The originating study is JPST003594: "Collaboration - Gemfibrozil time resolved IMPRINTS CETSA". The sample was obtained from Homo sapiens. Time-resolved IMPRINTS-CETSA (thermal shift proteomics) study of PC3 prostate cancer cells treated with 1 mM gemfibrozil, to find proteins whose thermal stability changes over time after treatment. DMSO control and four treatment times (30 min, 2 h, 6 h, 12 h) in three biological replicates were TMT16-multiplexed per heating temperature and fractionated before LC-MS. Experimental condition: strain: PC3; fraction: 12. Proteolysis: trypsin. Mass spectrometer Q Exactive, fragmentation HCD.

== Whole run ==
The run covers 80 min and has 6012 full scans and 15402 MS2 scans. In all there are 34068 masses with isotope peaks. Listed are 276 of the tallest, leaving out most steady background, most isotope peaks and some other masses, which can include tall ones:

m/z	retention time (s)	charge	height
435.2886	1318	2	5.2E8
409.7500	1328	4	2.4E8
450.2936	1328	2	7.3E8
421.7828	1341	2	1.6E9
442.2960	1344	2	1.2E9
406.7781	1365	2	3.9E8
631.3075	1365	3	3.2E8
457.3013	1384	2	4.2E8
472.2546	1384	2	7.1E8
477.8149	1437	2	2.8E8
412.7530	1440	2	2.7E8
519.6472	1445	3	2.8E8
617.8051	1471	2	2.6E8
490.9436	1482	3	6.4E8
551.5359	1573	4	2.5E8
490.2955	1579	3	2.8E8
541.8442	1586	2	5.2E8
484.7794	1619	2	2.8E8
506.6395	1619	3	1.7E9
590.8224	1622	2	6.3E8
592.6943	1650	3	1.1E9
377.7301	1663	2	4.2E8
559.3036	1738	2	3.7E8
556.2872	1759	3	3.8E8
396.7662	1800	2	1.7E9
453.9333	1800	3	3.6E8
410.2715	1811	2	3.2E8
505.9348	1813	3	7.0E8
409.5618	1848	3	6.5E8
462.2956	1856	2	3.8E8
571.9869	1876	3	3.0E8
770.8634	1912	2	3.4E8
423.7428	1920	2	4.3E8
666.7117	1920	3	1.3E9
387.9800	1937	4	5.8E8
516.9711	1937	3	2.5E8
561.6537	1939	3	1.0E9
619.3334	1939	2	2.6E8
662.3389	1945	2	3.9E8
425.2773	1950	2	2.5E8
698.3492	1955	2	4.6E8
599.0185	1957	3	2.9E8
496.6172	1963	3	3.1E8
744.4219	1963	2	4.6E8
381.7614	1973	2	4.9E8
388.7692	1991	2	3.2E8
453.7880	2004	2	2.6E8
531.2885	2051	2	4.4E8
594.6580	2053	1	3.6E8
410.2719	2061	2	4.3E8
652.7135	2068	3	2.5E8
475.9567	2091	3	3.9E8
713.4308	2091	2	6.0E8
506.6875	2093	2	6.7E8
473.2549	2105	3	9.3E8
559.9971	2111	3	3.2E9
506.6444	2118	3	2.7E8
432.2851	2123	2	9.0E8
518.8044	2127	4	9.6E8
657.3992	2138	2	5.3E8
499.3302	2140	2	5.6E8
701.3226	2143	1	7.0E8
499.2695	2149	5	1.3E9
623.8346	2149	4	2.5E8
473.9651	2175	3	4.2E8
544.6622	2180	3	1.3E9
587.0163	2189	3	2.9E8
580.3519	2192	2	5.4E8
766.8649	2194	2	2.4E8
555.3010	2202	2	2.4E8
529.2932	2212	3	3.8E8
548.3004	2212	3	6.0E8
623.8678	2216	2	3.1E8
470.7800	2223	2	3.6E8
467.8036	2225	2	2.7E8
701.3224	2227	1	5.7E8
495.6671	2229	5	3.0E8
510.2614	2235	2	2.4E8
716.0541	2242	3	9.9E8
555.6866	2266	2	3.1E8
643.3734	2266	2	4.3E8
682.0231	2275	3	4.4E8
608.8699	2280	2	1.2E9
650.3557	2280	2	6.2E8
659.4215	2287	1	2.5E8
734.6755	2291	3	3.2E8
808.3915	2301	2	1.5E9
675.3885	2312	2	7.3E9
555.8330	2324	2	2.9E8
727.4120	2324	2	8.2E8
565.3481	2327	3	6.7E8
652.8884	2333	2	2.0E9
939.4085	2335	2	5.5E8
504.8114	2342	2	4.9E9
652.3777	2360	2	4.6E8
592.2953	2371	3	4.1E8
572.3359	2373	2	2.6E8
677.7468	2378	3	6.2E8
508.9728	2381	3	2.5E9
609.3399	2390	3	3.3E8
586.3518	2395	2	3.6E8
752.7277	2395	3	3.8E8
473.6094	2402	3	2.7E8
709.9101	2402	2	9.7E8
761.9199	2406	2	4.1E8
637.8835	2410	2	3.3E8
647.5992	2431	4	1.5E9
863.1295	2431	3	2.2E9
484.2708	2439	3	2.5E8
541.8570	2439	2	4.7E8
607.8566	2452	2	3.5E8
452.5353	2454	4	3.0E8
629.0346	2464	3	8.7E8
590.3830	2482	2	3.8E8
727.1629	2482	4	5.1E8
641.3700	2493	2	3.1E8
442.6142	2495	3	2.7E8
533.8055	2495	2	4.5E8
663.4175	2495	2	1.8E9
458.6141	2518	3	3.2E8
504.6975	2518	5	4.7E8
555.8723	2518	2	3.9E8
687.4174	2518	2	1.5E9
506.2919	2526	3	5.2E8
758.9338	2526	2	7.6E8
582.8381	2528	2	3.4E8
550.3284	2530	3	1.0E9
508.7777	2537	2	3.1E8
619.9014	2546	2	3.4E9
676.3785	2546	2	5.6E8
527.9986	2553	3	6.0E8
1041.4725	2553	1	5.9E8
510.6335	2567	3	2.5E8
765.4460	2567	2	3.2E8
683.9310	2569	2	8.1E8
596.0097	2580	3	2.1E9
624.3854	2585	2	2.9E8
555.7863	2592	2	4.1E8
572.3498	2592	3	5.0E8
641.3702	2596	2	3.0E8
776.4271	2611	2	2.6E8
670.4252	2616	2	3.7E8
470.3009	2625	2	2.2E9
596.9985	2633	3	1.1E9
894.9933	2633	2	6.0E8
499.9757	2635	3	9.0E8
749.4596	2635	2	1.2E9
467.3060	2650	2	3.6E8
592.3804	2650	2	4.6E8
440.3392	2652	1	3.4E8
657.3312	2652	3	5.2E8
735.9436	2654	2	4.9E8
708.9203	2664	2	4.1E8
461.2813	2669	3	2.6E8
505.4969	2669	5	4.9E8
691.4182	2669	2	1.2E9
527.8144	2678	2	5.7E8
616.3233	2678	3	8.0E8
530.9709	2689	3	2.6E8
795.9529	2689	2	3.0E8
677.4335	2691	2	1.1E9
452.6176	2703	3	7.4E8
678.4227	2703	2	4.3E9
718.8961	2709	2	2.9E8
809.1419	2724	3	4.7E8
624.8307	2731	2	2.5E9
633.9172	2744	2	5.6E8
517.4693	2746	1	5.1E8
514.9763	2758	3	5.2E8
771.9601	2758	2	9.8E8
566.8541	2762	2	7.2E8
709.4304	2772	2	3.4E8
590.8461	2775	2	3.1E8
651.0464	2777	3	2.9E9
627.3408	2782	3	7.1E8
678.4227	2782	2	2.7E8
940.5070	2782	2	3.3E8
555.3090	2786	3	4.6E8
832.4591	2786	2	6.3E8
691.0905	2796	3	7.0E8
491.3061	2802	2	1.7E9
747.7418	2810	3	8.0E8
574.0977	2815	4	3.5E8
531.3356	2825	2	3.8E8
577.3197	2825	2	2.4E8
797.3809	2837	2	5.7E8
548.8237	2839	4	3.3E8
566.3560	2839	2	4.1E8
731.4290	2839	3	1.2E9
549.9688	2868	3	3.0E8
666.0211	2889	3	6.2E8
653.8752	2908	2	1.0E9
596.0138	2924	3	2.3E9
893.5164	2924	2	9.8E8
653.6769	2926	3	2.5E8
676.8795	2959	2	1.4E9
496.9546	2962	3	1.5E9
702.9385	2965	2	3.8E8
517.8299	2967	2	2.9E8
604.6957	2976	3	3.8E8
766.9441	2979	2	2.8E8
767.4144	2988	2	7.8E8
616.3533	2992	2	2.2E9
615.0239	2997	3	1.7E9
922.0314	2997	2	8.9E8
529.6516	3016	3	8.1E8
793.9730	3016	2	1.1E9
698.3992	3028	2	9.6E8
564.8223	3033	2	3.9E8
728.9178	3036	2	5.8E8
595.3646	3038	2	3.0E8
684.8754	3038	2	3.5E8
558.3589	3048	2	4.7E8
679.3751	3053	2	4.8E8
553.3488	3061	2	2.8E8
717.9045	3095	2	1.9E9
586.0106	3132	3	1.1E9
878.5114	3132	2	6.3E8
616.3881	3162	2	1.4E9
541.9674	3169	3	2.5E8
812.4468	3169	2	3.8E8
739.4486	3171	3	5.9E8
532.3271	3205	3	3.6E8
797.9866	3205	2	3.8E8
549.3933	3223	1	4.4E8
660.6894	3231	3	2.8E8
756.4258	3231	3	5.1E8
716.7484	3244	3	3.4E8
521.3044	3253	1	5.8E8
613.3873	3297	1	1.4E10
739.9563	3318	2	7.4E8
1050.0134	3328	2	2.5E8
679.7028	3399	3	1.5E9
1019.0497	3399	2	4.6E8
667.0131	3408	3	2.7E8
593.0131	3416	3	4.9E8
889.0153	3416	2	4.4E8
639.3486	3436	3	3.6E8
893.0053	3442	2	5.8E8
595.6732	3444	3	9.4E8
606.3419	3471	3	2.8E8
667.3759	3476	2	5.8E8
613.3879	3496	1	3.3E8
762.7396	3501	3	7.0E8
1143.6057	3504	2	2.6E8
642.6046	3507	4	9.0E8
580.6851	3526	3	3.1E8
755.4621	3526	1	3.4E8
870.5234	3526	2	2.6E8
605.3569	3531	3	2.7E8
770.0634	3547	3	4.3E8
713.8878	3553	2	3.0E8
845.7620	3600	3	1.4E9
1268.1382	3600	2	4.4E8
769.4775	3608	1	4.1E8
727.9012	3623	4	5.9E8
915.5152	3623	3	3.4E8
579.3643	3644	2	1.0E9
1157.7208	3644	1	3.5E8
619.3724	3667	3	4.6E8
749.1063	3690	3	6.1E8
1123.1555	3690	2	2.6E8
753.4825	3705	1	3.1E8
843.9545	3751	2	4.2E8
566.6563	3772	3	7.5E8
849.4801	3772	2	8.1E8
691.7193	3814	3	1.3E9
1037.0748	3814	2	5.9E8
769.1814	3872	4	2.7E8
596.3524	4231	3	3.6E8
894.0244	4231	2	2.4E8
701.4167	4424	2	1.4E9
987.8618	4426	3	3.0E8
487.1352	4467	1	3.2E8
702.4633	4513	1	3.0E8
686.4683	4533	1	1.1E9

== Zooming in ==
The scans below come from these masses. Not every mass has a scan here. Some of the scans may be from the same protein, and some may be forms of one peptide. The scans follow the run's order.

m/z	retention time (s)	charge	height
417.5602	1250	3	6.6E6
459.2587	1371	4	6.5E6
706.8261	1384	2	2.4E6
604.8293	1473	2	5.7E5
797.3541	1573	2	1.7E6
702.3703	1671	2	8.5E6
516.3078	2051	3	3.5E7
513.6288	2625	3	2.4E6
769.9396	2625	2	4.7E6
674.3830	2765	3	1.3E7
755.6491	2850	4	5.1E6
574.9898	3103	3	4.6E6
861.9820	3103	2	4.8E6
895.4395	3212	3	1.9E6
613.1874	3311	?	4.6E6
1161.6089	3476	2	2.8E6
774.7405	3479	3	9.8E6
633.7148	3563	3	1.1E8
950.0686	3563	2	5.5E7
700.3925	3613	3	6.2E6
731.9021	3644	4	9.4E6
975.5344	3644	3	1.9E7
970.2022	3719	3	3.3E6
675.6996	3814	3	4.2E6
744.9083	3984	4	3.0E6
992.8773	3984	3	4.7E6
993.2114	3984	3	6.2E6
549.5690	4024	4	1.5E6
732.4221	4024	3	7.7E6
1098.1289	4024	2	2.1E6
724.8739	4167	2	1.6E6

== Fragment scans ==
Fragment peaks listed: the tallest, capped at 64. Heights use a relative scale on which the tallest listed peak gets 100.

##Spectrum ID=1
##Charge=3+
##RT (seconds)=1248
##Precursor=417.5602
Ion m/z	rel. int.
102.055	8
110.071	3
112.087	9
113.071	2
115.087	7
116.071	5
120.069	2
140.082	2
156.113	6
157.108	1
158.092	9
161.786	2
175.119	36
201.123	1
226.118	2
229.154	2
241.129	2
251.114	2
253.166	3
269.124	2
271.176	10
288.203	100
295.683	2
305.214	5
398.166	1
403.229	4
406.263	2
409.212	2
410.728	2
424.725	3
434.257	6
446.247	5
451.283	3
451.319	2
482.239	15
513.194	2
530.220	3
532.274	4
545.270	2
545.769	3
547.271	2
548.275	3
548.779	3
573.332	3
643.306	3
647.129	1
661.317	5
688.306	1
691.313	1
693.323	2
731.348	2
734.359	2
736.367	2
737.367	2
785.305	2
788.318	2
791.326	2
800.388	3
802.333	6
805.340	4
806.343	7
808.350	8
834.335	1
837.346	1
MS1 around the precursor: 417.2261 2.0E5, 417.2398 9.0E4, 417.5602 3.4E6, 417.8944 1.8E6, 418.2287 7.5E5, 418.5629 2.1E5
Peak annotations: E immonium at 102.055, R-NH3 immonium at 112.087, y1-H2O at 157.108, y1-NH3 at 158.092, y1 at 175.119, y2-NH3 at 271.176, y2 at 288.203, b2²⁺ at 295.683, tag ion at 305.214, y3 at 403.229, a1 at 406.263, y6²⁺ at 409.212, b4²⁺ at 424.725, b1 at 434.257, b5²⁺ at 482.239, REED internal at 530.220, y4 at 532.274, b2-NH3 at 573.332, y5-H2O at 643.306, y5 at 661.317, y6-NH3 at 800.388
Best hit: (tmtpro)-EREEDLR
Reliability: almost certain, 99%
Source protein: Ras-related GTP-binding protein A (RRAGA, Q7L523) (or a close relative)

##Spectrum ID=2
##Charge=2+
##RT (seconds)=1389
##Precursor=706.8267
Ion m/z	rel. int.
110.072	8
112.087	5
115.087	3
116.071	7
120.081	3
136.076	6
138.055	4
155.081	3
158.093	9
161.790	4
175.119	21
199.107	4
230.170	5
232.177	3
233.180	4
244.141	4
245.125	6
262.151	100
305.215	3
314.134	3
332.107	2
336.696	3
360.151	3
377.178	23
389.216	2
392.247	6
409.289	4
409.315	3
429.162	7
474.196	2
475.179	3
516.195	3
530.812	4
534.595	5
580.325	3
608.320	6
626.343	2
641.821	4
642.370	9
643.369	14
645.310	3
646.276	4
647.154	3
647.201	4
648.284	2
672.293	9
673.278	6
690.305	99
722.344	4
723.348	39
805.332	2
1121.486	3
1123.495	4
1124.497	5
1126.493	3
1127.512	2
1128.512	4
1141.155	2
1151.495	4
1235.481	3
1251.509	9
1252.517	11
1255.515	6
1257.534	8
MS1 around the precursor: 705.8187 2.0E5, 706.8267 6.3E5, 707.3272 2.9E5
Peak annotations: R-NH3 immonium at 112.087, y1-NH3 at 158.093, y1 at 175.119, PT internal at 199.107, y2-H2O at 244.141, y2-NH3 at 245.125, y2 at 262.151, tag ion at 305.215, DPT internal at 314.134, SED internal at 332.107, y3-NH3 at 360.151, y3 at 377.178, b1 at 392.247, SEDP internal at 429.162, y4-H2O at 474.196, y4-NH3 at 475.179, PTDDS internal at 516.195, a3 at 580.325, b3 at 608.320, y6-H2O at 672.293, y6-NH3 at 673.278, y6 at 690.305, b4 at 723.348, y7 at 805.332, b8 at 1151.495
Best hit: (tmtpro)-SSEDPTDDSR
Reliability: almost certain, 99%
Source protein: Optineurin (OPTN, Q96CV9)

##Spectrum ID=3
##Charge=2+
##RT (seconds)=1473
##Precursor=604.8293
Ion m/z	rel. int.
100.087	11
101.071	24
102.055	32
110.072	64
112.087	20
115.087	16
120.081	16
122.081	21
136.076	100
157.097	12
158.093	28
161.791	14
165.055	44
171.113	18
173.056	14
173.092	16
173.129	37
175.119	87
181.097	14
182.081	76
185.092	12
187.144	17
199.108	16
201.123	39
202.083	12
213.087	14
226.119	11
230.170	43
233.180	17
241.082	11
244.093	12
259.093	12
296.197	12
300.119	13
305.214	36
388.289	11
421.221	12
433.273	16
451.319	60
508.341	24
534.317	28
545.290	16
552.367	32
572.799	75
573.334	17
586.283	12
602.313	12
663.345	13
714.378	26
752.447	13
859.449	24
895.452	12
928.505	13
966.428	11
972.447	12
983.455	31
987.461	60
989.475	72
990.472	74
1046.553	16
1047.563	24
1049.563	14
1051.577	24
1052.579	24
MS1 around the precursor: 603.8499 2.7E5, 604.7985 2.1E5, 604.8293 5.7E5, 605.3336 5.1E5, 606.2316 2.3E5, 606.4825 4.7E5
Peak annotations: nothing assigned
Best hit: no reliable match

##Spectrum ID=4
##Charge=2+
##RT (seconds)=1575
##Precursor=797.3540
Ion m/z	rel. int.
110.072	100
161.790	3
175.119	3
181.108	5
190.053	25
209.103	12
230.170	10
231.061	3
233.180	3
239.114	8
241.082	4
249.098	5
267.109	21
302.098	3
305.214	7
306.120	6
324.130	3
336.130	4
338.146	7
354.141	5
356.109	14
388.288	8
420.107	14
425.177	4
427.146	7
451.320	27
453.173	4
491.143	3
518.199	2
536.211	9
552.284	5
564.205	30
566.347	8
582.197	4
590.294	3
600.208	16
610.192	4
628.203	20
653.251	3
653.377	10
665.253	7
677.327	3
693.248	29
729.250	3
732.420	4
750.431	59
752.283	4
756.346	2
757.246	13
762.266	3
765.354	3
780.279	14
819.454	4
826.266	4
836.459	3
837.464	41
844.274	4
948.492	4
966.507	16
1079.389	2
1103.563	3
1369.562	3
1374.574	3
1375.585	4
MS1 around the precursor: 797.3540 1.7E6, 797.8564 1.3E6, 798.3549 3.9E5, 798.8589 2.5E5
Peak annotations: H immonium at 110.072, AH-CO internal at 181.108, b1 at 190.053, AH internal at 209.103, DD internal at 231.061, HE-CO internal at 239.114, b2-CH4SO at 241.082, HE-H2O internal at 249.098, HE internal at 267.109, DDA internal at 302.098, tag ion at 305.214, DAH internal at 324.130, HES-H2O internal at 336.130, AHE internal at 338.146, HES internal at 354.141, b3-CH4SO at 356.109, b3 at 420.107, AHES internal at 425.177, b4-CH4SO at 427.146, y1 at 451.320, DAHE internal at 453.173, b4 at 491.143, y7²⁺ at 552.284, b5-CH4SO at 564.205, y2 at 566.347, a5 at 600.208, b5-H2O at 610.192, b5 at 628.203, y3 at 653.377, b6-CH4SO at 693.248, a6 at 729.250, y4-H2O at 732.420, y4 at 750.431, b6 at 757.246, prec-CH4SO²⁺ at 765.354, b7-CH4SO at 780.279, y5-H2O at 819.454, b7-H2O at 826.266, y5 at 837.464, b7 at 844.274, y6-H2O at 948.492, y6 at 966.507, b10-CH4SO at 1079.389, y7 at 1103.563
Best hit: (ac)-M(ox)DDAHESPSDK(tmtpro)
Reliability: almost certain, 99%
Source protein: Transcription initiation factor TFIID subunit 11 (TAF11, Q15544)

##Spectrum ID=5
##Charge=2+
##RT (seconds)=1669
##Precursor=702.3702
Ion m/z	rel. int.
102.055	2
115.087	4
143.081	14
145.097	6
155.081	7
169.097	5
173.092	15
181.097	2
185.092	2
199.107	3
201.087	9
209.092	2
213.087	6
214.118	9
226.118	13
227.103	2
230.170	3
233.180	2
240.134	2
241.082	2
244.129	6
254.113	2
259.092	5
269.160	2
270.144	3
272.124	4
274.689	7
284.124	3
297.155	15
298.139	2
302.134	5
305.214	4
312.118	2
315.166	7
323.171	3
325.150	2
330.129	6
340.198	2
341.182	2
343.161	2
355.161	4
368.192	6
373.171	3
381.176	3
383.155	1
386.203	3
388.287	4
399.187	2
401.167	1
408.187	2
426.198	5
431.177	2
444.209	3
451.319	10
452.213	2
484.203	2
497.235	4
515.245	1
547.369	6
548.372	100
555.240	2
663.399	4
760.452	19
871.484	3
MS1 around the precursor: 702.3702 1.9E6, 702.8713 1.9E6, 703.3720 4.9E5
Peak annotations: E immonium at 102.055, a2 at 115.087, b2 at 143.081, AT-CO internal at 145.097, AT-H2O internal at 155.081, AT internal at 173.092, PD-CO internal at 185.092, EP-CO internal at 199.107, AE internal at 201.087, EP-H2O internal at 209.092, PD internal at 213.087, b3 at 214.118, AAT-H2O internal at 226.118, EP internal at 227.103, EE-H2O internal at 241.082, AAT internal at 244.129, EE internal at 259.092, TAE-H2O internal at 284.124, b4-H2O at 297.155, TAE internal at 302.134, tag ion at 305.214, AEE-H2O internal at 312.118, b4 at 315.166, AEE internal at 330.129, b5-H2O at 368.192, ATAE internal at 373.171, b5 at 386.203, TAEE internal at 431.177, y1 at 451.319, b6-H2O at 497.235, b6 at 515.245, y2 at 548.372, y3 at 663.399, y4 at 760.452, y5-H2O at 871.484
Best hit: AAATAEEPDPK(tmtpro)
Reliability: almost certain, 99%
Source protein: Nucleosome assembly protein 1-like 4 (NAP1L4, Q99733)

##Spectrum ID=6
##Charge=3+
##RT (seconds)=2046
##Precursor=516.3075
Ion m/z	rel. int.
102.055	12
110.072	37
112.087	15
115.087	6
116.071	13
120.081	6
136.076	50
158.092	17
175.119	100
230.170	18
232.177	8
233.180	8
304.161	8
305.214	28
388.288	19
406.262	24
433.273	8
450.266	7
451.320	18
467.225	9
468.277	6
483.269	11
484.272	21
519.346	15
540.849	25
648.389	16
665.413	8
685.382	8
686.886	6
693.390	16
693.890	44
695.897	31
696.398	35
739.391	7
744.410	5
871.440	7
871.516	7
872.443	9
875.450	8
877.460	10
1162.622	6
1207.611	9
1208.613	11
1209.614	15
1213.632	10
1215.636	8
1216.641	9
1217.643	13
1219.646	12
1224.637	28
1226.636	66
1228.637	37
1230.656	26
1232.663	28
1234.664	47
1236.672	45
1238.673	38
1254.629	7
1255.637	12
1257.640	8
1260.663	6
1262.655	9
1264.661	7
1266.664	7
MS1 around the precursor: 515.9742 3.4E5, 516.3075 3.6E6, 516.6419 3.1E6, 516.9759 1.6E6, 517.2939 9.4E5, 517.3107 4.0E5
Peak annotations: E immonium at 102.055, R-NH3 immonium at 112.087, Y immonium at 136.076, y1-NH3 at 158.092, y1 at 175.119, y2 at 304.161, tag ion at 305.214, b1 at 406.262, y4²⁺ at 450.266, y3 at 467.225, b2 at 519.346, b4²⁺ at 540.849, b3 at 648.389
Best hit: (tmtpro)-TLEK(tmtpro)YER
Reliability: almost certain, 99%
Source protein: Eukaryotic peptide chain release factor GTP-binding subunit ERF3A (GSPT1, P15170) (or a close relative)

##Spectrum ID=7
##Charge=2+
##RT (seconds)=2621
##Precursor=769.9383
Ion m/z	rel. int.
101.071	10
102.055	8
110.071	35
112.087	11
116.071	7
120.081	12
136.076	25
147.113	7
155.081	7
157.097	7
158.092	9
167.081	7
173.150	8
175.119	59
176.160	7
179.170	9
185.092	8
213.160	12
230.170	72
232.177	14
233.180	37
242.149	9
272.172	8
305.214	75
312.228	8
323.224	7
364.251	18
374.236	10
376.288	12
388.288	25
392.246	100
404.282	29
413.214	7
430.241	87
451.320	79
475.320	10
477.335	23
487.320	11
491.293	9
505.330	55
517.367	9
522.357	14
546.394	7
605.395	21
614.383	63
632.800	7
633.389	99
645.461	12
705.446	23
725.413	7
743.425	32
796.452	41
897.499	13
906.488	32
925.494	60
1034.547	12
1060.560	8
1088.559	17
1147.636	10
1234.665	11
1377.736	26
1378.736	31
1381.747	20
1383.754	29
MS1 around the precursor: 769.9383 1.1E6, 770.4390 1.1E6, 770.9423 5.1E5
Peak annotations: Q immonium at 101.071, E immonium at 102.055, Y immonium at 136.076, LQ internal at 242.149, tag ion at 305.214, a1 at 364.251, b1 at 392.246, y1 at 451.320, a2 at 477.335, b2-H2O at 487.320, b2 at 505.330, a3 at 605.395, y2 at 614.383, b3 at 633.389, y3-H2O at 725.413, y3 at 743.425, b4 at 796.452, a5 at 897.499, y4 at 906.488, b5 at 925.494, y5 at 1034.547, a6 at 1060.560, b6 at 1088.559, y6 at 1147.636
Best hit: (tmtpro)-SLQYEYK(tmtpro)
Reliability: almost certain, 99%
Source protein: U5 small nuclear ribonucleoprotein 200 kDa helicase (SNRNP200, O75643)

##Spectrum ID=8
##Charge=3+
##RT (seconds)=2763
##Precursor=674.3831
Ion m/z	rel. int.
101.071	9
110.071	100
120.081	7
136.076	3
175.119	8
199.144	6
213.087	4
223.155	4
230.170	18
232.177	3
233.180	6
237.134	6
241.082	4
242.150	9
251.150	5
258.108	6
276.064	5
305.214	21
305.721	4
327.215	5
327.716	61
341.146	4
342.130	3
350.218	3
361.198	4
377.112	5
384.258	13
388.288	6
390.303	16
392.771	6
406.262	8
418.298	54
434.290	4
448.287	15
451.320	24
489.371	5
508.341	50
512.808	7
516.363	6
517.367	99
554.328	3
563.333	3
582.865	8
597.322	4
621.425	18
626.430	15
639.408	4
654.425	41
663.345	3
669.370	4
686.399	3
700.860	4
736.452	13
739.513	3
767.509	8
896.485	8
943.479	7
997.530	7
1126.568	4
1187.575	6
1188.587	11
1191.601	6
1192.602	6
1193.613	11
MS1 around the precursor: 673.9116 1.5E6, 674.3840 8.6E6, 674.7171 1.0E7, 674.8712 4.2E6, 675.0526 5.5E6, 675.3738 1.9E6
Peak annotations: Q immonium at 101.071, H immonium at 110.071, HL-CO internal at 223.155, VH internal at 237.134, LQ internal at 242.150, HL internal at 251.150, QE internal at 258.108, C(cam)D internal at 276.064, tag ion at 305.214, b3²⁺ at 327.716, VHL internal at 350.218, TC(cam)D internal at 377.112, b4²⁺ at 384.258, a1 at 390.303, b1 at 418.298, y1-NH3 at 434.290, b5²⁺ at 448.287, y1 at 451.320, a2 at 489.371, y2 at 508.341, b6²⁺ at 512.808, b2 at 517.367, b7-H2O²⁺ at 554.328, b7²⁺ at 563.333, y3 at 621.425, a3 at 626.430, b3 at 654.425, b9²⁺ at 700.860, y4 at 736.452, a4 at 739.513, b4 at 767.509, y5 at 896.485, y6 at 997.530, y7 at 1126.568
Best hit: (tmtpro)-IVHLQETC(cam)DLGK(tmtpro)
Reliability: almost certain, 99%
Source protein: Neurolysin, mitochondrial (NLN, Q9BYT8)

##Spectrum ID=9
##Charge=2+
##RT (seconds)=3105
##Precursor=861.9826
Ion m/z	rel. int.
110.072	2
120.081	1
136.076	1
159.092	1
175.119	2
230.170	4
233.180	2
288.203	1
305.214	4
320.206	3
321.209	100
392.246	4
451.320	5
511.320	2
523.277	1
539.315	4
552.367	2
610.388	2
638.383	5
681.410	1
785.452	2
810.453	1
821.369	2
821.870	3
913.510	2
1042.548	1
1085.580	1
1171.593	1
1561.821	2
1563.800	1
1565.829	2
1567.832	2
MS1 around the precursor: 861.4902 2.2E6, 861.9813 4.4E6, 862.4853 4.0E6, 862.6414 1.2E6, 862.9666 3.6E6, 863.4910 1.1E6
Peak annotations: F immonium at 120.081, tag ion at 305.214, b1 at 392.246, y1 at 451.320, a2 at 511.320, b2 at 539.315, y2 at 552.367, a3 at 610.388, b3 at 638.383, y3 at 681.410, b4 at 785.452, y4 at 810.453, b5 at 913.510, b6 at 1042.548, y6 at 1085.580, b7 at 1171.593
Best hit: (tmtpro)-SFVFQEETK(tmtpro)
Reliability: almost certain, 99%
Source protein: A-kinase anchor protein 12 (AKAP12, Q02952)

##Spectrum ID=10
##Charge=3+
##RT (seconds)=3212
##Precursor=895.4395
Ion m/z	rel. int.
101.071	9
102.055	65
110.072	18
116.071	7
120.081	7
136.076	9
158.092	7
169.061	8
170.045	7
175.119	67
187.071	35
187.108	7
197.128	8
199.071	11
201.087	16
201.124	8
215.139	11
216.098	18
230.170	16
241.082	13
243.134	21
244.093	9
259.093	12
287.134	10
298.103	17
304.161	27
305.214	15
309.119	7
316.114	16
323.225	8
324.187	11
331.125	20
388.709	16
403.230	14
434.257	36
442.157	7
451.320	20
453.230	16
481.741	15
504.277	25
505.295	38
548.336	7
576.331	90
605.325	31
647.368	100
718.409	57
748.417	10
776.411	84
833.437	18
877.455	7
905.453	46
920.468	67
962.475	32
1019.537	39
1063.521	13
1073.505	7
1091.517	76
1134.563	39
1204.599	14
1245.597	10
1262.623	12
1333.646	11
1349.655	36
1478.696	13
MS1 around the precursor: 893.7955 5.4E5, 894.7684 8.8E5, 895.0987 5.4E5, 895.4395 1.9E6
Peak annotations: Q immonium at 101.071, E immonium at 102.055, y1-NH3 at 158.092, EG-H2O internal at 169.061, y1 at 175.119, EG internal at 187.071, VS internal at 187.108, LT-H2O internal at 197.128, AE internal at 201.087, TV internal at 201.124, LT internal at 215.139, SQ internal at 216.098, EE-H2O internal at 241.082, EL internal at 243.134, QD internal at 244.093, EE internal at 259.093, y2-NH3 at 287.134, EEG-H2O internal at 298.103, y2 at 304.161, tag ion at 305.214, EEG internal at 316.114, SQD internal at 331.125, y3 at 403.230, b1 at 434.257, y4 at 504.277, b2 at 505.295, a3 at 548.336, b3 at 576.331, y5 at 605.325, b4 at 647.368, y6 at 718.409, a5 at 748.417, b5 at 776.411, y7 at 833.437, a6 at 877.455, b6 at 905.453, y8 at 920.468, b7 at 962.475, y9 at 1019.537, a8 at 1063.521, b8-H2O at 1073.505, b8 at 1091.517, y10 at 1134.563, b9 at 1204.599, y11-NH3 at 1245.597, y11 at 1262.623, b10 at 1333.646, y12 at 1349.655, y13 at 1478.696
Best hit: (tmtpro)-EAAAEEGELESQDVSDLTTVER as its M+2 isotope
Reliability: almost certain, 99%
Source protein: Transcription initiation factor TFIID subunit 11 (TAF11, Q15544)

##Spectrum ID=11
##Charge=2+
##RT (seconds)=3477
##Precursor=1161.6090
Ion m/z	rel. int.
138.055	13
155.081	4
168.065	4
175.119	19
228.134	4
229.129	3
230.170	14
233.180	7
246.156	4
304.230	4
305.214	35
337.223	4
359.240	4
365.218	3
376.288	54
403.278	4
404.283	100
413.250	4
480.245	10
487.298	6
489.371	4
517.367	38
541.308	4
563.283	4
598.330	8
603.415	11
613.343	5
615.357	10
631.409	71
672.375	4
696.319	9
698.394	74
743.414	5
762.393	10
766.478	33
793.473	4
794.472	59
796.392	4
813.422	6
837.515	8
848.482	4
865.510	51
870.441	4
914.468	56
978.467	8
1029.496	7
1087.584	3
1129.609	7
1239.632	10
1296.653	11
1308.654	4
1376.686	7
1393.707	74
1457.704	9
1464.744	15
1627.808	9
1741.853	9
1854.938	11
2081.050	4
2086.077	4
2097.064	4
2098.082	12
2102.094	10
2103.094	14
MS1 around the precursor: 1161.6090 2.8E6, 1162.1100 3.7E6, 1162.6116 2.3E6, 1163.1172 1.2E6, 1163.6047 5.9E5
Peak annotations: PG internal at 155.081, y1 at 175.119, LN internal at 228.134, y2-NH3 at 229.129, y2 at 246.156, tag ion at 305.214, y3 at 359.240, PGPL internal at 365.218, a1 at 376.288, b1 at 404.283, PGPLD internal at 480.245, y4 at 487.298, a2 at 489.371, b2 at 517.367, y5-NH3 at 598.330, a3 at 603.415, y5 at 615.357, b3 at 631.409, y6-CH4SO at 698.394, y6 at 762.393, a4 at 766.478, b4 at 794.472, y7-CH4SO at 813.422, a5 at 837.515, b5-NH3 at 848.482, b5 at 865.510, y8-CH4SO at 914.468, y8 at 978.467, y9-CH4SO at 1029.496, prec-CH4SO²⁺ at 1129.609, y11-CH4SO at 1239.632, y12-CH4SO at 1296.653, y13-CH4SO at 1393.707, y13 at 1457.704, y14-CH4SO at 1464.744, y15-CH4SO at 1627.808, y16-CH4SO at 1741.853, y17-CH4SO at 1854.938
Best hit: (tmtpro)-VLNYAPGPLDTDM(ox)QQLAR
Reliability: almost certain, 99%
Source protein: Sepiapterin reductase (SPR, P35270)

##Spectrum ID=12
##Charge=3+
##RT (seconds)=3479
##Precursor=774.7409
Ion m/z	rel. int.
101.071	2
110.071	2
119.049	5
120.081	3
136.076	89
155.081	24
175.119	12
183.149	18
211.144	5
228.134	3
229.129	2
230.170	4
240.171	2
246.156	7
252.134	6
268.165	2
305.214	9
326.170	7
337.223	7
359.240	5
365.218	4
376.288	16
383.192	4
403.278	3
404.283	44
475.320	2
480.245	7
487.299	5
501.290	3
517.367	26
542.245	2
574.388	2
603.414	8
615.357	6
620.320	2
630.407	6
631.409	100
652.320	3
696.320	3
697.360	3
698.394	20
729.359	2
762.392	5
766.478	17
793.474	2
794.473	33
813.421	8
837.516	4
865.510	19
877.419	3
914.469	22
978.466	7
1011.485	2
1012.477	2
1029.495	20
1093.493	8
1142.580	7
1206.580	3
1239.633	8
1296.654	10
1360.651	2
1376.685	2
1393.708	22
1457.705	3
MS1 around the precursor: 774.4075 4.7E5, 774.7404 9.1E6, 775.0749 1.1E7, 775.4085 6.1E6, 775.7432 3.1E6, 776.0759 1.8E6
The same neutral mass as scan 11, in a different charge state and at about the same time. The peaks in common include scan 11's y1, y2, y3, y4, y5, y6, y8 and y13.
Peak annotations: Q immonium at 101.071, Y immonium at 136.076, PG internal at 155.081, y1 at 175.119, PL-CO internal at 183.149, PL internal at 211.144, LN internal at 228.134, y2-NH3 at 229.129, y2 at 246.156, PGP internal at 252.134, GPL internal at 268.165, tag ion at 305.214, PLD internal at 326.170, y3 at 359.240, PGPL internal at 365.218, a1 at 376.288, GPLD internal at 383.192, b1 at 404.283, PGPLD internal at 480.245, y4 at 487.299, b2 at 517.367, PLDTD internal at 542.245, a3 at 603.414, y5 at 615.357, y11-CH4SO²⁺ at 620.320, b3 at 631.409, y11²⁺ at 652.320, y13-CH4SO²⁺ at 697.360, y6-CH4SO at 698.394, y13²⁺ at 729.359, y6 at 762.392, a4 at 766.478, b4 at 794.473, y7-CH4SO at 813.421, a5 at 837.516, b5 at 865.510, y7 at 877.419, y8-CH4SO at 914.469, y8 at 978.466, y9-CH4SO at 1029.495, y9 at 1093.493, y10-CH4SO at 1142.580, y10 at 1206.580, y11-CH4SO at 1239.633, y12-CH4SO at 1296.654, y12 at 1360.651, y13-CH4SO at 1393.708, y13 at 1457.705
Best hit: (tmtpro)-VLNYAPGPLDTDM(ox)QQLAR
Reliability: almost certain, 99%
Source protein: Sepiapterin reductase (SPR, P35270)

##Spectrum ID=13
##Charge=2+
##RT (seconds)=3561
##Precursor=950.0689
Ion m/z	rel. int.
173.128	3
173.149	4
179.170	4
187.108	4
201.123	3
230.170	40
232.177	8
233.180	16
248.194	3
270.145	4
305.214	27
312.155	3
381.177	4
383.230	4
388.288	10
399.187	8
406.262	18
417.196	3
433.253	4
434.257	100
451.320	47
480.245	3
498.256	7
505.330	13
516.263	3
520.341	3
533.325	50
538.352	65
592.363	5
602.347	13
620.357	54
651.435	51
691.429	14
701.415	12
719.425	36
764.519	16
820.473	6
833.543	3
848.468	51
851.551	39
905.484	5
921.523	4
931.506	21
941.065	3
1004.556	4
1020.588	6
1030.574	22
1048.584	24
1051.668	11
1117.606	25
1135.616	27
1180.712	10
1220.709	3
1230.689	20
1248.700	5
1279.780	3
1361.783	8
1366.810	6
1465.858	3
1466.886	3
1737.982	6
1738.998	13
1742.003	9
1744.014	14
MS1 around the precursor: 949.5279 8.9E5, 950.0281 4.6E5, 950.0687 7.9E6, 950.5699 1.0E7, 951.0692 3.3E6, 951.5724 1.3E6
Peak annotations: TV-CO internal at 173.128, VS internal at 187.108, TV internal at 201.123, tag ion at 305.214, a1 at 406.262, SVET internal at 417.196, b1 at 434.257, y1 at 451.320, a2 at 505.330, y2-H2O at 520.341, b2 at 533.325, y2 at 538.352, a3 at 592.363, b3-H2O at 602.347, b3 at 620.357, y3 at 651.435, a4 at 691.429, b4-H2O at 701.415, b4 at 719.425, y4 at 764.519, a5 at 820.473, y5-H2O at 833.543, b5 at 848.468, y5 at 851.551, b6-H2O at 931.506, prec-H2O²⁺ at 941.065, a7 at 1020.588, b7-H2O at 1030.574, b7 at 1048.584, y7 at 1051.668, b8-H2O at 1117.606, b8 at 1135.616, y8 at 1180.712, a9 at 1220.709, b9-H2O at 1230.689, b9 at 1248.700, y9 at 1279.780, b10 at 1361.783, y10 at 1366.810
Best hit: (tmtpro)-EVSVETVSILSK(tmtpro)
Reliability: almost certain, 99%
Source protein: A-kinase anchor protein 12 (AKAP12, Q02952)

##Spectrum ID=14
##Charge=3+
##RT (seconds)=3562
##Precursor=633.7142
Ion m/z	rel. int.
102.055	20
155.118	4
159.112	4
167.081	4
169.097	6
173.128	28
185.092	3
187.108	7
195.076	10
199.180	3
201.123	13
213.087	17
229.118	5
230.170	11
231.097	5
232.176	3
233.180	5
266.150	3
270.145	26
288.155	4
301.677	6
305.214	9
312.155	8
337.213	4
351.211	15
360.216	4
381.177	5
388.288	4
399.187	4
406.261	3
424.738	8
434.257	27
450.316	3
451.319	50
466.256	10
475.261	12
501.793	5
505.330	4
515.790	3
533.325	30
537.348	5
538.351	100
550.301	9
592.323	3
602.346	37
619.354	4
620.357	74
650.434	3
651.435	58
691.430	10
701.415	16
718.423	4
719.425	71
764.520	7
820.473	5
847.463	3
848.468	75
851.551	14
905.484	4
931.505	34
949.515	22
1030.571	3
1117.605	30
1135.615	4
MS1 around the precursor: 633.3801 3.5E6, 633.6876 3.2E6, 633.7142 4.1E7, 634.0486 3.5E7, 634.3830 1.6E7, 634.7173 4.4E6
The same neutral mass as scan 13, in a different charge state and at about the same time. The peaks in common include that scan's b4, b5, b8, y1, y2, y3, y4 and y5.
Peak annotations: E immonium at 102.055, VS-CO internal at 159.112, VS-H2O internal at 169.097, TV-CO internal at 173.128, VS internal at 187.108, TV internal at 201.123, ET-H2O internal at 213.087, VE internal at 229.118, ET internal at 231.097, TVS-H2O internal at 270.145, TVS internal at 288.155, tag ion at 305.214, a1 at 406.261, b1 at 434.257, y1 at 451.319, a2 at 505.330, b2 at 533.325, y2 at 538.351, b3-H2O at 602.346, b3 at 620.357, y3 at 651.435, a4 at 691.430, b4-H2O at 701.415, b4 at 719.425, y4 at 764.520, a5 at 820.473, b5 at 848.468, y5 at 851.551, b6-H2O at 931.505, b6 at 949.515, b7-H2O at 1030.571, b8-H2O at 1117.605, b8 at 1135.615
Best hit: (tmtpro)-EVSVETVSILSK(tmtpro)
Reliability: almost certain, 99%
Source protein: A-kinase anchor protein 12 (AKAP12, Q02952)

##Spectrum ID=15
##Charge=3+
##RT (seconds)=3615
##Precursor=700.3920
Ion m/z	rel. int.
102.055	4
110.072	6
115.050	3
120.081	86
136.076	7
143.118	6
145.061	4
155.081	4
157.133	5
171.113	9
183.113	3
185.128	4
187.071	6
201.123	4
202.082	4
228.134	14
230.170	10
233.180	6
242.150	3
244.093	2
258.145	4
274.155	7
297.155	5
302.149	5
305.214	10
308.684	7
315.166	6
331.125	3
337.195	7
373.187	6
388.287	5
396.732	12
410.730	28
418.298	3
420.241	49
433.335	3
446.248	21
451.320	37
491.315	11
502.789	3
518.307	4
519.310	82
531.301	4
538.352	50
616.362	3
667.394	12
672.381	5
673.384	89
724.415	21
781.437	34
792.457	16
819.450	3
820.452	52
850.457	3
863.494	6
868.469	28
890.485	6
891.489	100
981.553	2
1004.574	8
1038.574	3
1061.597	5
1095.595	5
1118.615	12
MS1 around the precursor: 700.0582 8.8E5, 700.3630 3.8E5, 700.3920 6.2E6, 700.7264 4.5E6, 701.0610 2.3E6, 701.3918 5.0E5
Peak annotations: E immonium at 102.055, GG internal at 115.050, F immonium at 120.081, IG-CO internal at 143.118, SG internal at 145.061, PG internal at 155.081, AI-CO internal at 157.133, IG internal at 171.113, LS-H2O internal at 183.113, AI internal at 185.128, GE internal at 187.071, LS internal at 201.123, SGG internal at 202.082, IGG internal at 228.134, AIG internal at 242.150, GGE internal at 244.093, GLS internal at 258.145, PGF internal at 302.149, tag ion at 305.214, GGLS internal at 315.166, SGGE internal at 331.125, PGFA internal at 373.187, b1 at 420.241, y1 at 451.320, a2 at 491.315, b2 at 519.310, y2 at 538.352, b3 at 616.362, y3 at 667.394, b4 at 673.384, y4 at 724.415, y5 at 781.437, a5 at 792.457, b5 at 820.452, y6-H2O at 850.457, a6 at 863.494, y6 at 868.469, b6 at 891.489, y7 at 981.553, b7 at 1004.574, y8 at 1038.574, b8 at 1061.597, y9 at 1095.595, b9 at 1118.615
Best hit: (tmtpro)-DVPGFAIGGLSGGESK(tmtpro)
Reliability: almost certain, 99%
Source protein: Queuine tRNA-ribosyltransferase catalytic subunit 1 (QTRT1, Q9BXR0)

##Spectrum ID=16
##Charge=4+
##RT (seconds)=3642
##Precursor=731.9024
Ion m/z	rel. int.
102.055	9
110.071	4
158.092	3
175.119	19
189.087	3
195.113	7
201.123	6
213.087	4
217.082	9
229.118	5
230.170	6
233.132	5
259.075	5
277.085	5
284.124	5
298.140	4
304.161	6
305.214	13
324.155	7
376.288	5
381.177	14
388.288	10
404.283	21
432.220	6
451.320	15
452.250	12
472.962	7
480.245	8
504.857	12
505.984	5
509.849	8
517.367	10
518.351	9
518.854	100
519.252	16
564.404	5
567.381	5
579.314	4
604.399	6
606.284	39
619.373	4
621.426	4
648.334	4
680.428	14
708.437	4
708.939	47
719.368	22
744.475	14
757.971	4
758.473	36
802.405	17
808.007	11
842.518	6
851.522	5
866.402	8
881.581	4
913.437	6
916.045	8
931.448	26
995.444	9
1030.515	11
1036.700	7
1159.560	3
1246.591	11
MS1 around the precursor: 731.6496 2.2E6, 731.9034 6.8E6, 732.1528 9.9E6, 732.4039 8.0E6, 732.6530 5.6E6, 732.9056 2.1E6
Peak annotations: E immonium at 102.055, y1-NH3 at 158.092, y1 at 175.119, SE-CO internal at 189.087, PP internal at 195.113, LS internal at 201.123, SE internal at 217.082, EV internal at 229.118, EM(ox)-H2O internal at 259.075, EM(ox) internal at 277.085, PEG internal at 284.124, y2 at 304.161, tag ion at 305.214, PPE internal at 324.155, a1 at 376.288, PPEG internal at 381.177, b1 at 404.283, y3 at 432.220, PPEGV internal at 480.245, b4-H2O²⁺ at 509.849, b2 at 517.367, b4²⁺ at 518.854, y4 at 519.252, b5²⁺ at 567.381, PPEGVV internal at 579.314, b3 at 604.399, y5 at 606.284, b7²⁺ at 680.428, b8²⁺ at 708.939, y6 at 719.368, b9²⁺ at 758.473, y7-CH4SO at 802.405, b10²⁺ at 808.007, b11-H2O²⁺ at 842.518, b11²⁺ at 851.522, y7 at 866.402, b12²⁺ at 916.045, y8-CH4SO at 931.448, y8 at 995.444, y9-CH4SO at 1030.515, b4 at 1036.700, y10-CH4SO at 1159.560, y11-CH4SO at 1246.591
Best hit: (tmtpro)-VLSK(tmtpro)PPEGVVSEVEM(ox)LSSQER
Reliability: almost certain, 99%
Source protein: A-kinase anchor protein 12 (AKAP12, Q02952)

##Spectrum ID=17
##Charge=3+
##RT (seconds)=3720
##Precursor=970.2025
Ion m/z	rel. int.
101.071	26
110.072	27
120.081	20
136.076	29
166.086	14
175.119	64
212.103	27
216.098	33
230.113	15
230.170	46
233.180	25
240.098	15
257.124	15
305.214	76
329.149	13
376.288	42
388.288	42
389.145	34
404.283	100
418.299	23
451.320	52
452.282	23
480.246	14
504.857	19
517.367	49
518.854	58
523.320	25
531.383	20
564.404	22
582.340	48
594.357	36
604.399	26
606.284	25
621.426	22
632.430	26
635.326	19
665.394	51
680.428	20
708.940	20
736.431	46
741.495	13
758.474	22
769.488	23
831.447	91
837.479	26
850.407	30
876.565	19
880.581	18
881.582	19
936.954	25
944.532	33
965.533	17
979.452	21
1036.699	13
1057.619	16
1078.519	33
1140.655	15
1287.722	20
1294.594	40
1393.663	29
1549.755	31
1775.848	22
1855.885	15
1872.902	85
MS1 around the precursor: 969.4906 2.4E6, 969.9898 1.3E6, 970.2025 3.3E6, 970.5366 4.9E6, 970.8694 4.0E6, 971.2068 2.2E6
Compared with scan 16, this peptide measures about 15.99 Da lighter. Recurring here: scan 16's b3, b4, b4²⁺, b7²⁺, b8²⁺, b9²⁺, y1 and y5. Moved by the same mass: scan 16's y7 to 850.407, y8 to 979.452.
Peak annotations: Q immonium at 101.071, y1 at 175.119, tag ion at 305.214, a1 at 376.288, b1 at 404.283, PPEGV internal at 480.246, b2 at 517.367, b4²⁺ at 518.854, b3 at 604.399, y5 at 606.284, b7²⁺ at 680.428, b8²⁺ at 708.940, b9²⁺ at 758.474, y7 at 850.407, y17²⁺ at 936.954, y8 at 979.452, b4 at 1036.699, y9 at 1078.519, y11 at 1294.594, y12 at 1393.663, y14 at 1549.755, y16 at 1775.848, y17-NH3 at 1855.885, y17 at 1872.902
Best hit: (tmtpro)-VLSK(tmtpro)PPEGVVSEVEMLSSQER
Reliability: almost certain, 99%
Source protein: A-kinase anchor protein 12 (AKAP12, Q02952)

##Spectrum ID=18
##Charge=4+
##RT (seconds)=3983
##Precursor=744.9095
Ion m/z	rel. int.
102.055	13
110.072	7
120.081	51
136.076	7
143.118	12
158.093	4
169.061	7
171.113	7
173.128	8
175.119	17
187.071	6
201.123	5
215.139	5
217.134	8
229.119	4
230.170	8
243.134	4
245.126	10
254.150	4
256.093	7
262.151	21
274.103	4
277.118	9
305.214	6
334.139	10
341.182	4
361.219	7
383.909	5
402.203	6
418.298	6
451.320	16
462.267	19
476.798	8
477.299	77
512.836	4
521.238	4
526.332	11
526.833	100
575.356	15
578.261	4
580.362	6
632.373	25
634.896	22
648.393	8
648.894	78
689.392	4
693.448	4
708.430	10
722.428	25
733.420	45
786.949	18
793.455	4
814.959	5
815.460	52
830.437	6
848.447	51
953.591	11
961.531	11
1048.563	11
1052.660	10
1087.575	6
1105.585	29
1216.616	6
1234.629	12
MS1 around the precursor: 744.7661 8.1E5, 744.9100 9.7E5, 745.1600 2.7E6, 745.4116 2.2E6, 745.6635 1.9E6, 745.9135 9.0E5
Peak annotations: E immonium at 102.055, F immonium at 120.081, GL-CO internal at 143.118, y1-NH3 at 158.093, EG-H2O internal at 169.061, GL internal at 171.113, SI-CO internal at 173.128, y1 at 175.119, EG internal at 187.071, SI internal at 201.123, IT internal at 215.139, ID internal at 229.119, LE internal at 243.134, y2-NH3 at 245.126, EGS-H2O internal at 256.093, y2 at 262.151, EGS internal at 274.103, FE internal at 277.118, tag ion at 305.214, FEG internal at 334.139, y3 at 361.219, y4 at 462.267, b3²⁺ at 477.299, PFFE internal at 521.238, b4²⁺ at 526.833, y5 at 575.356, PFFEG internal at 578.261, y6 at 632.373, b6²⁺ at 648.894, b7²⁺ at 722.428, y7 at 733.420, b8²⁺ at 786.949, b9²⁺ at 815.460, y8-H2O at 830.437, y8 at 848.447, b3 at 953.591, y9 at 961.531, y10 at 1048.563, b4 at 1052.660, y11-H2O at 1087.575, y11 at 1105.585, y12-H2O at 1216.616, y12 at 1234.629
Best hit: (tmtpro)-TK(tmtpro)DVPFFEGLEGSIDTGITVSR
Reliability: almost certain, 99%
Source protein: A-kinase anchor protein 12 (AKAP12, Q02952)

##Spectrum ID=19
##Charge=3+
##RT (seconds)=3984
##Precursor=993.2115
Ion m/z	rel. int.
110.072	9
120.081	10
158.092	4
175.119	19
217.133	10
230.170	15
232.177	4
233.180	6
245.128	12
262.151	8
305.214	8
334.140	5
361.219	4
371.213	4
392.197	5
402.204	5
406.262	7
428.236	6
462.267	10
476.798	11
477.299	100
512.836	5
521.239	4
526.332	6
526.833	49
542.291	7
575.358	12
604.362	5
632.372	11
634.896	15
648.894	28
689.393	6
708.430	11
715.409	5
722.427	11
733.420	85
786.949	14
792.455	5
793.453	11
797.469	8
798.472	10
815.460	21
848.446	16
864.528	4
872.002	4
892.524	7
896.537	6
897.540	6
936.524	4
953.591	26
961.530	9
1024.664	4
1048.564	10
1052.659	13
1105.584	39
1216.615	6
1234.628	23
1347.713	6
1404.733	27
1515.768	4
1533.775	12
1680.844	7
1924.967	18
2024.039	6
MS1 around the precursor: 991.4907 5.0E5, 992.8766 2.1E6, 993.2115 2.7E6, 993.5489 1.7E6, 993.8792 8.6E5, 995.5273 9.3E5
Peak annotations: F immonium at 120.081, y1-NH3 at 158.092, y1 at 175.119, y2-NH3 at 245.128, y2 at 262.151, tag ion at 305.214, FEG internal at 334.140, y3 at 361.219, PFF internal at 392.197, b1 at 406.262, y4 at 462.267, b3²⁺ at 477.299, PFFE internal at 521.239, b4²⁺ at 526.833, y6 at 632.372, b6²⁺ at 648.894, y7-H2O at 715.409, b7²⁺ at 722.427, y7 at 733.420, b8²⁺ at 786.949, b9²⁺ at 815.460, y8 at 848.446, b10²⁺ at 872.002, b11²⁺ at 936.524, b3 at 953.591, y9 at 961.530, a4 at 1024.664, y10 at 1048.564, b4 at 1052.659, y11 at 1105.584, y12-H2O at 1216.615, y12 at 1234.628, y13 at 1347.713, y14 at 1404.733, y15-H2O at 1515.768, y15 at 1533.775, y16 at 1680.844, y18 at 1924.967, y19 at 2024.039
Best hit: (tmtpro)-TK(tmtpro)DVPFFEGLEGSIDTGITVSR as its M+1 isotope
Reliability: almost certain, 99%
Source protein: A-kinase anchor protein 12 (AKAP12, Q02952)

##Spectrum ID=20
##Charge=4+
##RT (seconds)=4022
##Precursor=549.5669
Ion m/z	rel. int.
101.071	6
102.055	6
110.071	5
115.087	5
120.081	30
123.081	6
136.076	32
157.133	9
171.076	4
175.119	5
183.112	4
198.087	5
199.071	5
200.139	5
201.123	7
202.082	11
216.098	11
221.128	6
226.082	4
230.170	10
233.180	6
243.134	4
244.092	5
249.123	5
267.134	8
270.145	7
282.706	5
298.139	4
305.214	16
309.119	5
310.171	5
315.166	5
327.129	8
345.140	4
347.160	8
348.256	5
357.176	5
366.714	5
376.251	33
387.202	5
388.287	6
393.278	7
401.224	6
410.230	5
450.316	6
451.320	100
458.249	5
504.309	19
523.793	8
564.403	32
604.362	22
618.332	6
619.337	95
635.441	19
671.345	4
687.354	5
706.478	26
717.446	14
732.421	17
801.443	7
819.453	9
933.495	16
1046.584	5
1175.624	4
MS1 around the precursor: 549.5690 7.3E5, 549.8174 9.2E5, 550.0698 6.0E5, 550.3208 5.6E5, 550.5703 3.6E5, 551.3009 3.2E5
Peak annotations: Q immonium at 101.071, E immonium at 102.055, LS-H2O internal at 183.112, NT-H2O internal at 198.087, LS internal at 201.123, SN internal at 202.082, NT internal at 216.098, LE internal at 243.134, QD internal at 244.092, y2²⁺ at 282.706, tag ion at 305.214, LSN internal at 315.166, ENT-H2O internal at 327.129, ENT internal at 345.140, a1 at 348.256, QDL internal at 357.176, b1 at 376.251, y1 at 451.320, b2 at 504.309, y2 at 564.403, b3 at 619.337, y3 at 635.441, y4 at 706.478, b4 at 732.421, b5-H2O at 801.443, b5 at 819.453, b6 at 933.495, b7 at 1046.584, b8 at 1175.624
Best hit: (tmtpro)-AQDLSNLENTVAALK(tmtpro)
Reliability: almost certain, 99%
Source protein: Leucine zipper transcription factor-like protein 1 (LZTFL1, Q9NQ48)

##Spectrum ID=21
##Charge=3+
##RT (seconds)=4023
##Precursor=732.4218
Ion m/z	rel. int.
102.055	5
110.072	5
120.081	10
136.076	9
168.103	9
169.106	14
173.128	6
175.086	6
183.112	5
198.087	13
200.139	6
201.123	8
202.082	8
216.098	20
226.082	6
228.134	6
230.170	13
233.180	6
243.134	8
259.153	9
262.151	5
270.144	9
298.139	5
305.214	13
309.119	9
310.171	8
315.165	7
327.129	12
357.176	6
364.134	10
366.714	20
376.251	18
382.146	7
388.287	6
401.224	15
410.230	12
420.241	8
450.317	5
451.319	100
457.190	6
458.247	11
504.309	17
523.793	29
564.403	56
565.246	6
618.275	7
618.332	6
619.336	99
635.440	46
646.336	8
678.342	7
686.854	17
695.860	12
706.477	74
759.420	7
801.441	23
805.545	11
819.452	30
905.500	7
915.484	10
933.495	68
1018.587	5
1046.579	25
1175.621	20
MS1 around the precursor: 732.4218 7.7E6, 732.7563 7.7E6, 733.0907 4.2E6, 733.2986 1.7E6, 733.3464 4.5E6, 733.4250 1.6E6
The same neutral mass as scan 20, in a different charge state and at about the same time. Shared peaks include scan 20's b5, b6, b7, b8, y1, y2, y3 and y4.
Peak annotations: E immonium at 102.055, LS-CO internal at 173.128, LS-H2O internal at 183.112, NT-H2O internal at 198.087, NL-CO internal at 200.139, LS internal at 201.123, SN internal at 202.082, NT internal at 216.098, NL internal at 228.134, LE internal at 243.134, tag ion at 305.214, LSN internal at 315.165, QDL internal at 357.176, b1 at 376.251, y1 at 451.319, b2 at 504.309, y2 at 564.403, b3 at 619.336, y3 at 635.440, y4 at 706.477, b5-H2O at 801.441, y5 at 805.545, b5 at 819.452, a6 at 905.500, b6-H2O at 915.484, b6 at 933.495, a7 at 1018.587, b7 at 1046.579, b8 at 1175.621
Best hit: (tmtpro)-AQDLSNLENTVAALK(tmtpro)
Reliability: almost certain, 99%
Source protein: Leucine zipper transcription factor-like protein 1 (LZTFL1, Q9NQ48)

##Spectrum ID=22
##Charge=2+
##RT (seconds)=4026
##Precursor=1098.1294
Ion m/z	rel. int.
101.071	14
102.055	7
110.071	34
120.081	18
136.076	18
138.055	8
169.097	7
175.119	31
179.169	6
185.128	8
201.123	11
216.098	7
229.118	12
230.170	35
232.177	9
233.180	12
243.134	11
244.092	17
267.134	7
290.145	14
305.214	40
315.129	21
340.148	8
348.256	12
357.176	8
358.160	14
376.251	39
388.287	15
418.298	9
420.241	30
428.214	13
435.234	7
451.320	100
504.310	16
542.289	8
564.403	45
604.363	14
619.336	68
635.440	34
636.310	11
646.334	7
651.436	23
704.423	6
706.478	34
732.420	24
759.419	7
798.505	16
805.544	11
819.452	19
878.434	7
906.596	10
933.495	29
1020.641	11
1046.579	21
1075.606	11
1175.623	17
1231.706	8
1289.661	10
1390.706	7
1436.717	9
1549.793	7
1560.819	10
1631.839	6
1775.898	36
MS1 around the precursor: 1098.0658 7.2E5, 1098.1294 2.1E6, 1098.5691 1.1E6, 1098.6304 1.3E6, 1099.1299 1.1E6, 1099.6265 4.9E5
Same neutral mass as scan 21, in a different charge state and at about the same time. Recurring here: scan 21's b6, b7, b8, y1, y2, y3, y4 and y5.
Peak annotations: Q immonium at 101.071, E immonium at 102.055, AL internal at 185.128, LS internal at 201.123, NT internal at 216.098, DL internal at 229.118, LE internal at 243.134, QD internal at 244.092, tag ion at 305.214, a1 at 348.256, QDL internal at 357.176, b1 at 376.251, y1 at 451.320, b2 at 504.310, y2 at 564.403, b3 at 619.336, y3 at 635.440, a4 at 704.423, y4 at 706.478, b4 at 732.420, y5 at 805.544, b5 at 819.452, y6 at 906.596, b6 at 933.495, y7 at 1020.641, b7 at 1046.579, b8 at 1175.623, b9 at 1289.661, b10 at 1390.706, b12 at 1560.819
Best hit: (tmtpro)-AQDLSNLENTVAALK(tmtpro)
Reliability: almost certain, 99%
Source protein: Leucine zipper transcription factor-like protein 1 (LZTFL1, Q9NQ48)

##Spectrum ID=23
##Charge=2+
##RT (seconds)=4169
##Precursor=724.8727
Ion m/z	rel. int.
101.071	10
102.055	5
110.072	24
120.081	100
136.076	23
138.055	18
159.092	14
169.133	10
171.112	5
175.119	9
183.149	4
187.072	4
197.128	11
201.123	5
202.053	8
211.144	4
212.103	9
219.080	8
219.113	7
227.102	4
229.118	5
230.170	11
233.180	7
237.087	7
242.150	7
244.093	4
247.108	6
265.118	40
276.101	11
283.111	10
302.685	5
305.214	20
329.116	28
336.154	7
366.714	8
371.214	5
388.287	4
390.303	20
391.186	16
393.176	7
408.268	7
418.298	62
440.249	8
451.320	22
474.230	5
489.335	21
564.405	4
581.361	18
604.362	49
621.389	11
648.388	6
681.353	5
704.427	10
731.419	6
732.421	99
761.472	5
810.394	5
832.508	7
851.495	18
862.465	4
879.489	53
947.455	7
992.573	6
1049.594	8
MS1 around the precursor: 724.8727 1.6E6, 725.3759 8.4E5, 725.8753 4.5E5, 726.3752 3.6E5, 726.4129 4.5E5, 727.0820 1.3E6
Peak annotations: Q immonium at 101.071, F immonium at 120.081, Y immonium at 136.076, LG internal at 171.112, AD internal at 187.072, AM(ox) internal at 219.080, LGA internal at 242.150, DQ internal at 244.093, y2-CH4SO at 265.118, GAM(ox) internal at 276.101, tag ion at 305.214, y2 at 329.116, y3-CH4SO at 336.154, a1 at 390.303, y4-CH4SO at 393.176, b1 at 418.298, b2 at 489.335, b3 at 604.362, a4 at 704.427, b4 at 732.421, a5 at 851.495, b5-NH3 at 862.465, b5 at 879.489, b6 at 992.573, b7 at 1049.594
Best hit: (tmtpro)-IADQFLGAM(ox)Y
Reliability: almost certain, 99%
Source protein: Lysine-specific histone demethylase 1A (KDM1A, O60341)

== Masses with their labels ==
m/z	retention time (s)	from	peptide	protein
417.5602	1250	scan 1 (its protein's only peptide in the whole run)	(tmtpro)-EREEDLR	RRAGA (or a close relative) (rests on one peptide)
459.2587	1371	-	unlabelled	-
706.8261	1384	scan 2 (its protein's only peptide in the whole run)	(tmtpro)-SSEDPTDDSR	OPTN (rests on one peptide)
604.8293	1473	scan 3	unlabelled	-
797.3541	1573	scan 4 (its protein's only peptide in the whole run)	(ac)-M(ox)DDAHESPSDK(tmtpro)	TAF11 (rests on one peptide)
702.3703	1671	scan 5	AAATAEEPDPK(tmtpro)	NAP1L4
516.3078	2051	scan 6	(tmtpro)-TLEK(tmtpro)YER	GSPT1 (or a close relative)
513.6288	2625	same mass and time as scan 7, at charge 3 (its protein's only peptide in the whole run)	(tmtpro)-SLQYEYK(tmtpro)	SNRNP200 (rests on one peptide)
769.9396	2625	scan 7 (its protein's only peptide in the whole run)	(tmtpro)-SLQYEYK(tmtpro)	SNRNP200 (rests on one peptide)
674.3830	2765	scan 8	(tmtpro)-IVHLQETC(cam)DLGK(tmtpro)	NLN
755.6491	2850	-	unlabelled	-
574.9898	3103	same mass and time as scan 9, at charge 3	(tmtpro)-SFVFQEETK(tmtpro)	AKAP12
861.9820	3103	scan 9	(tmtpro)-SFVFQEETK(tmtpro)	AKAP12
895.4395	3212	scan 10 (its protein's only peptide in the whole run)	(tmtpro)-EAAAEEGELESQDVSDLTTVER as its M+2 isotope	TAF11 (rests on one peptide)
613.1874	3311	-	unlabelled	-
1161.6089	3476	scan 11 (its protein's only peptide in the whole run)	(tmtpro)-VLNYAPGPLDTDM(ox)QQLAR	SPR (rests on one peptide)
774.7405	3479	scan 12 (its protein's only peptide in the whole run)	(tmtpro)-VLNYAPGPLDTDM(ox)QQLAR	SPR (rests on one peptide)
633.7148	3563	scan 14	(tmtpro)-EVSVETVSILSK(tmtpro)	AKAP12
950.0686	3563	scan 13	(tmtpro)-EVSVETVSILSK(tmtpro)	AKAP12
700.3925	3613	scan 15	(tmtpro)-DVPGFAIGGLSGGESK(tmtpro)	QTRT1
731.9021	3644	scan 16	(tmtpro)-VLSK(tmtpro)PPEGVVSEVEM(ox)LSSQER	AKAP12
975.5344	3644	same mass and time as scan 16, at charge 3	(tmtpro)-VLSK(tmtpro)PPEGVVSEVEM(ox)LSSQER	AKAP12
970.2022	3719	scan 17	(tmtpro)-VLSK(tmtpro)PPEGVVSEVEMLSSQER	AKAP12
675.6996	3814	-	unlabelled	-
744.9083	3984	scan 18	(tmtpro)-TK(tmtpro)DVPFFEGLEGSIDTGITVSR	AKAP12
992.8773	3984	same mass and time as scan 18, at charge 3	(tmtpro)-TK(tmtpro)DVPFFEGLEGSIDTGITVSR	AKAP12
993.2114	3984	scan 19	(tmtpro)-TK(tmtpro)DVPFFEGLEGSIDTGITVSR as its M+1 isotope	AKAP12
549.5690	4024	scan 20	(tmtpro)-AQDLSNLENTVAALK(tmtpro)	LZTFL1
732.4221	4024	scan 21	(tmtpro)-AQDLSNLENTVAALK(tmtpro)	LZTFL1
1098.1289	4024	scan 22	(tmtpro)-AQDLSNLENTVAALK(tmtpro)	LZTFL1
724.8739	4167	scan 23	(tmtpro)-IADQFLGAM(ox)Y	KDM1A

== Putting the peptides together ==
- Scans 4 and 10: 2 peptides of Transcription initiation factor TFIID subunit 11 (TAF11, Q15544). These scans cover residues 1-11 and 50-71 of its 211 residues.
- Scans 9, 13, 14, 16, 17, 18 and 19: 4 peptides of A-kinase anchor protein 12 (AKAP12, Q02952). These scans cover residues 488-508, 1226-1234, 1249-1260 and 1275-1296 of its 1782 residues.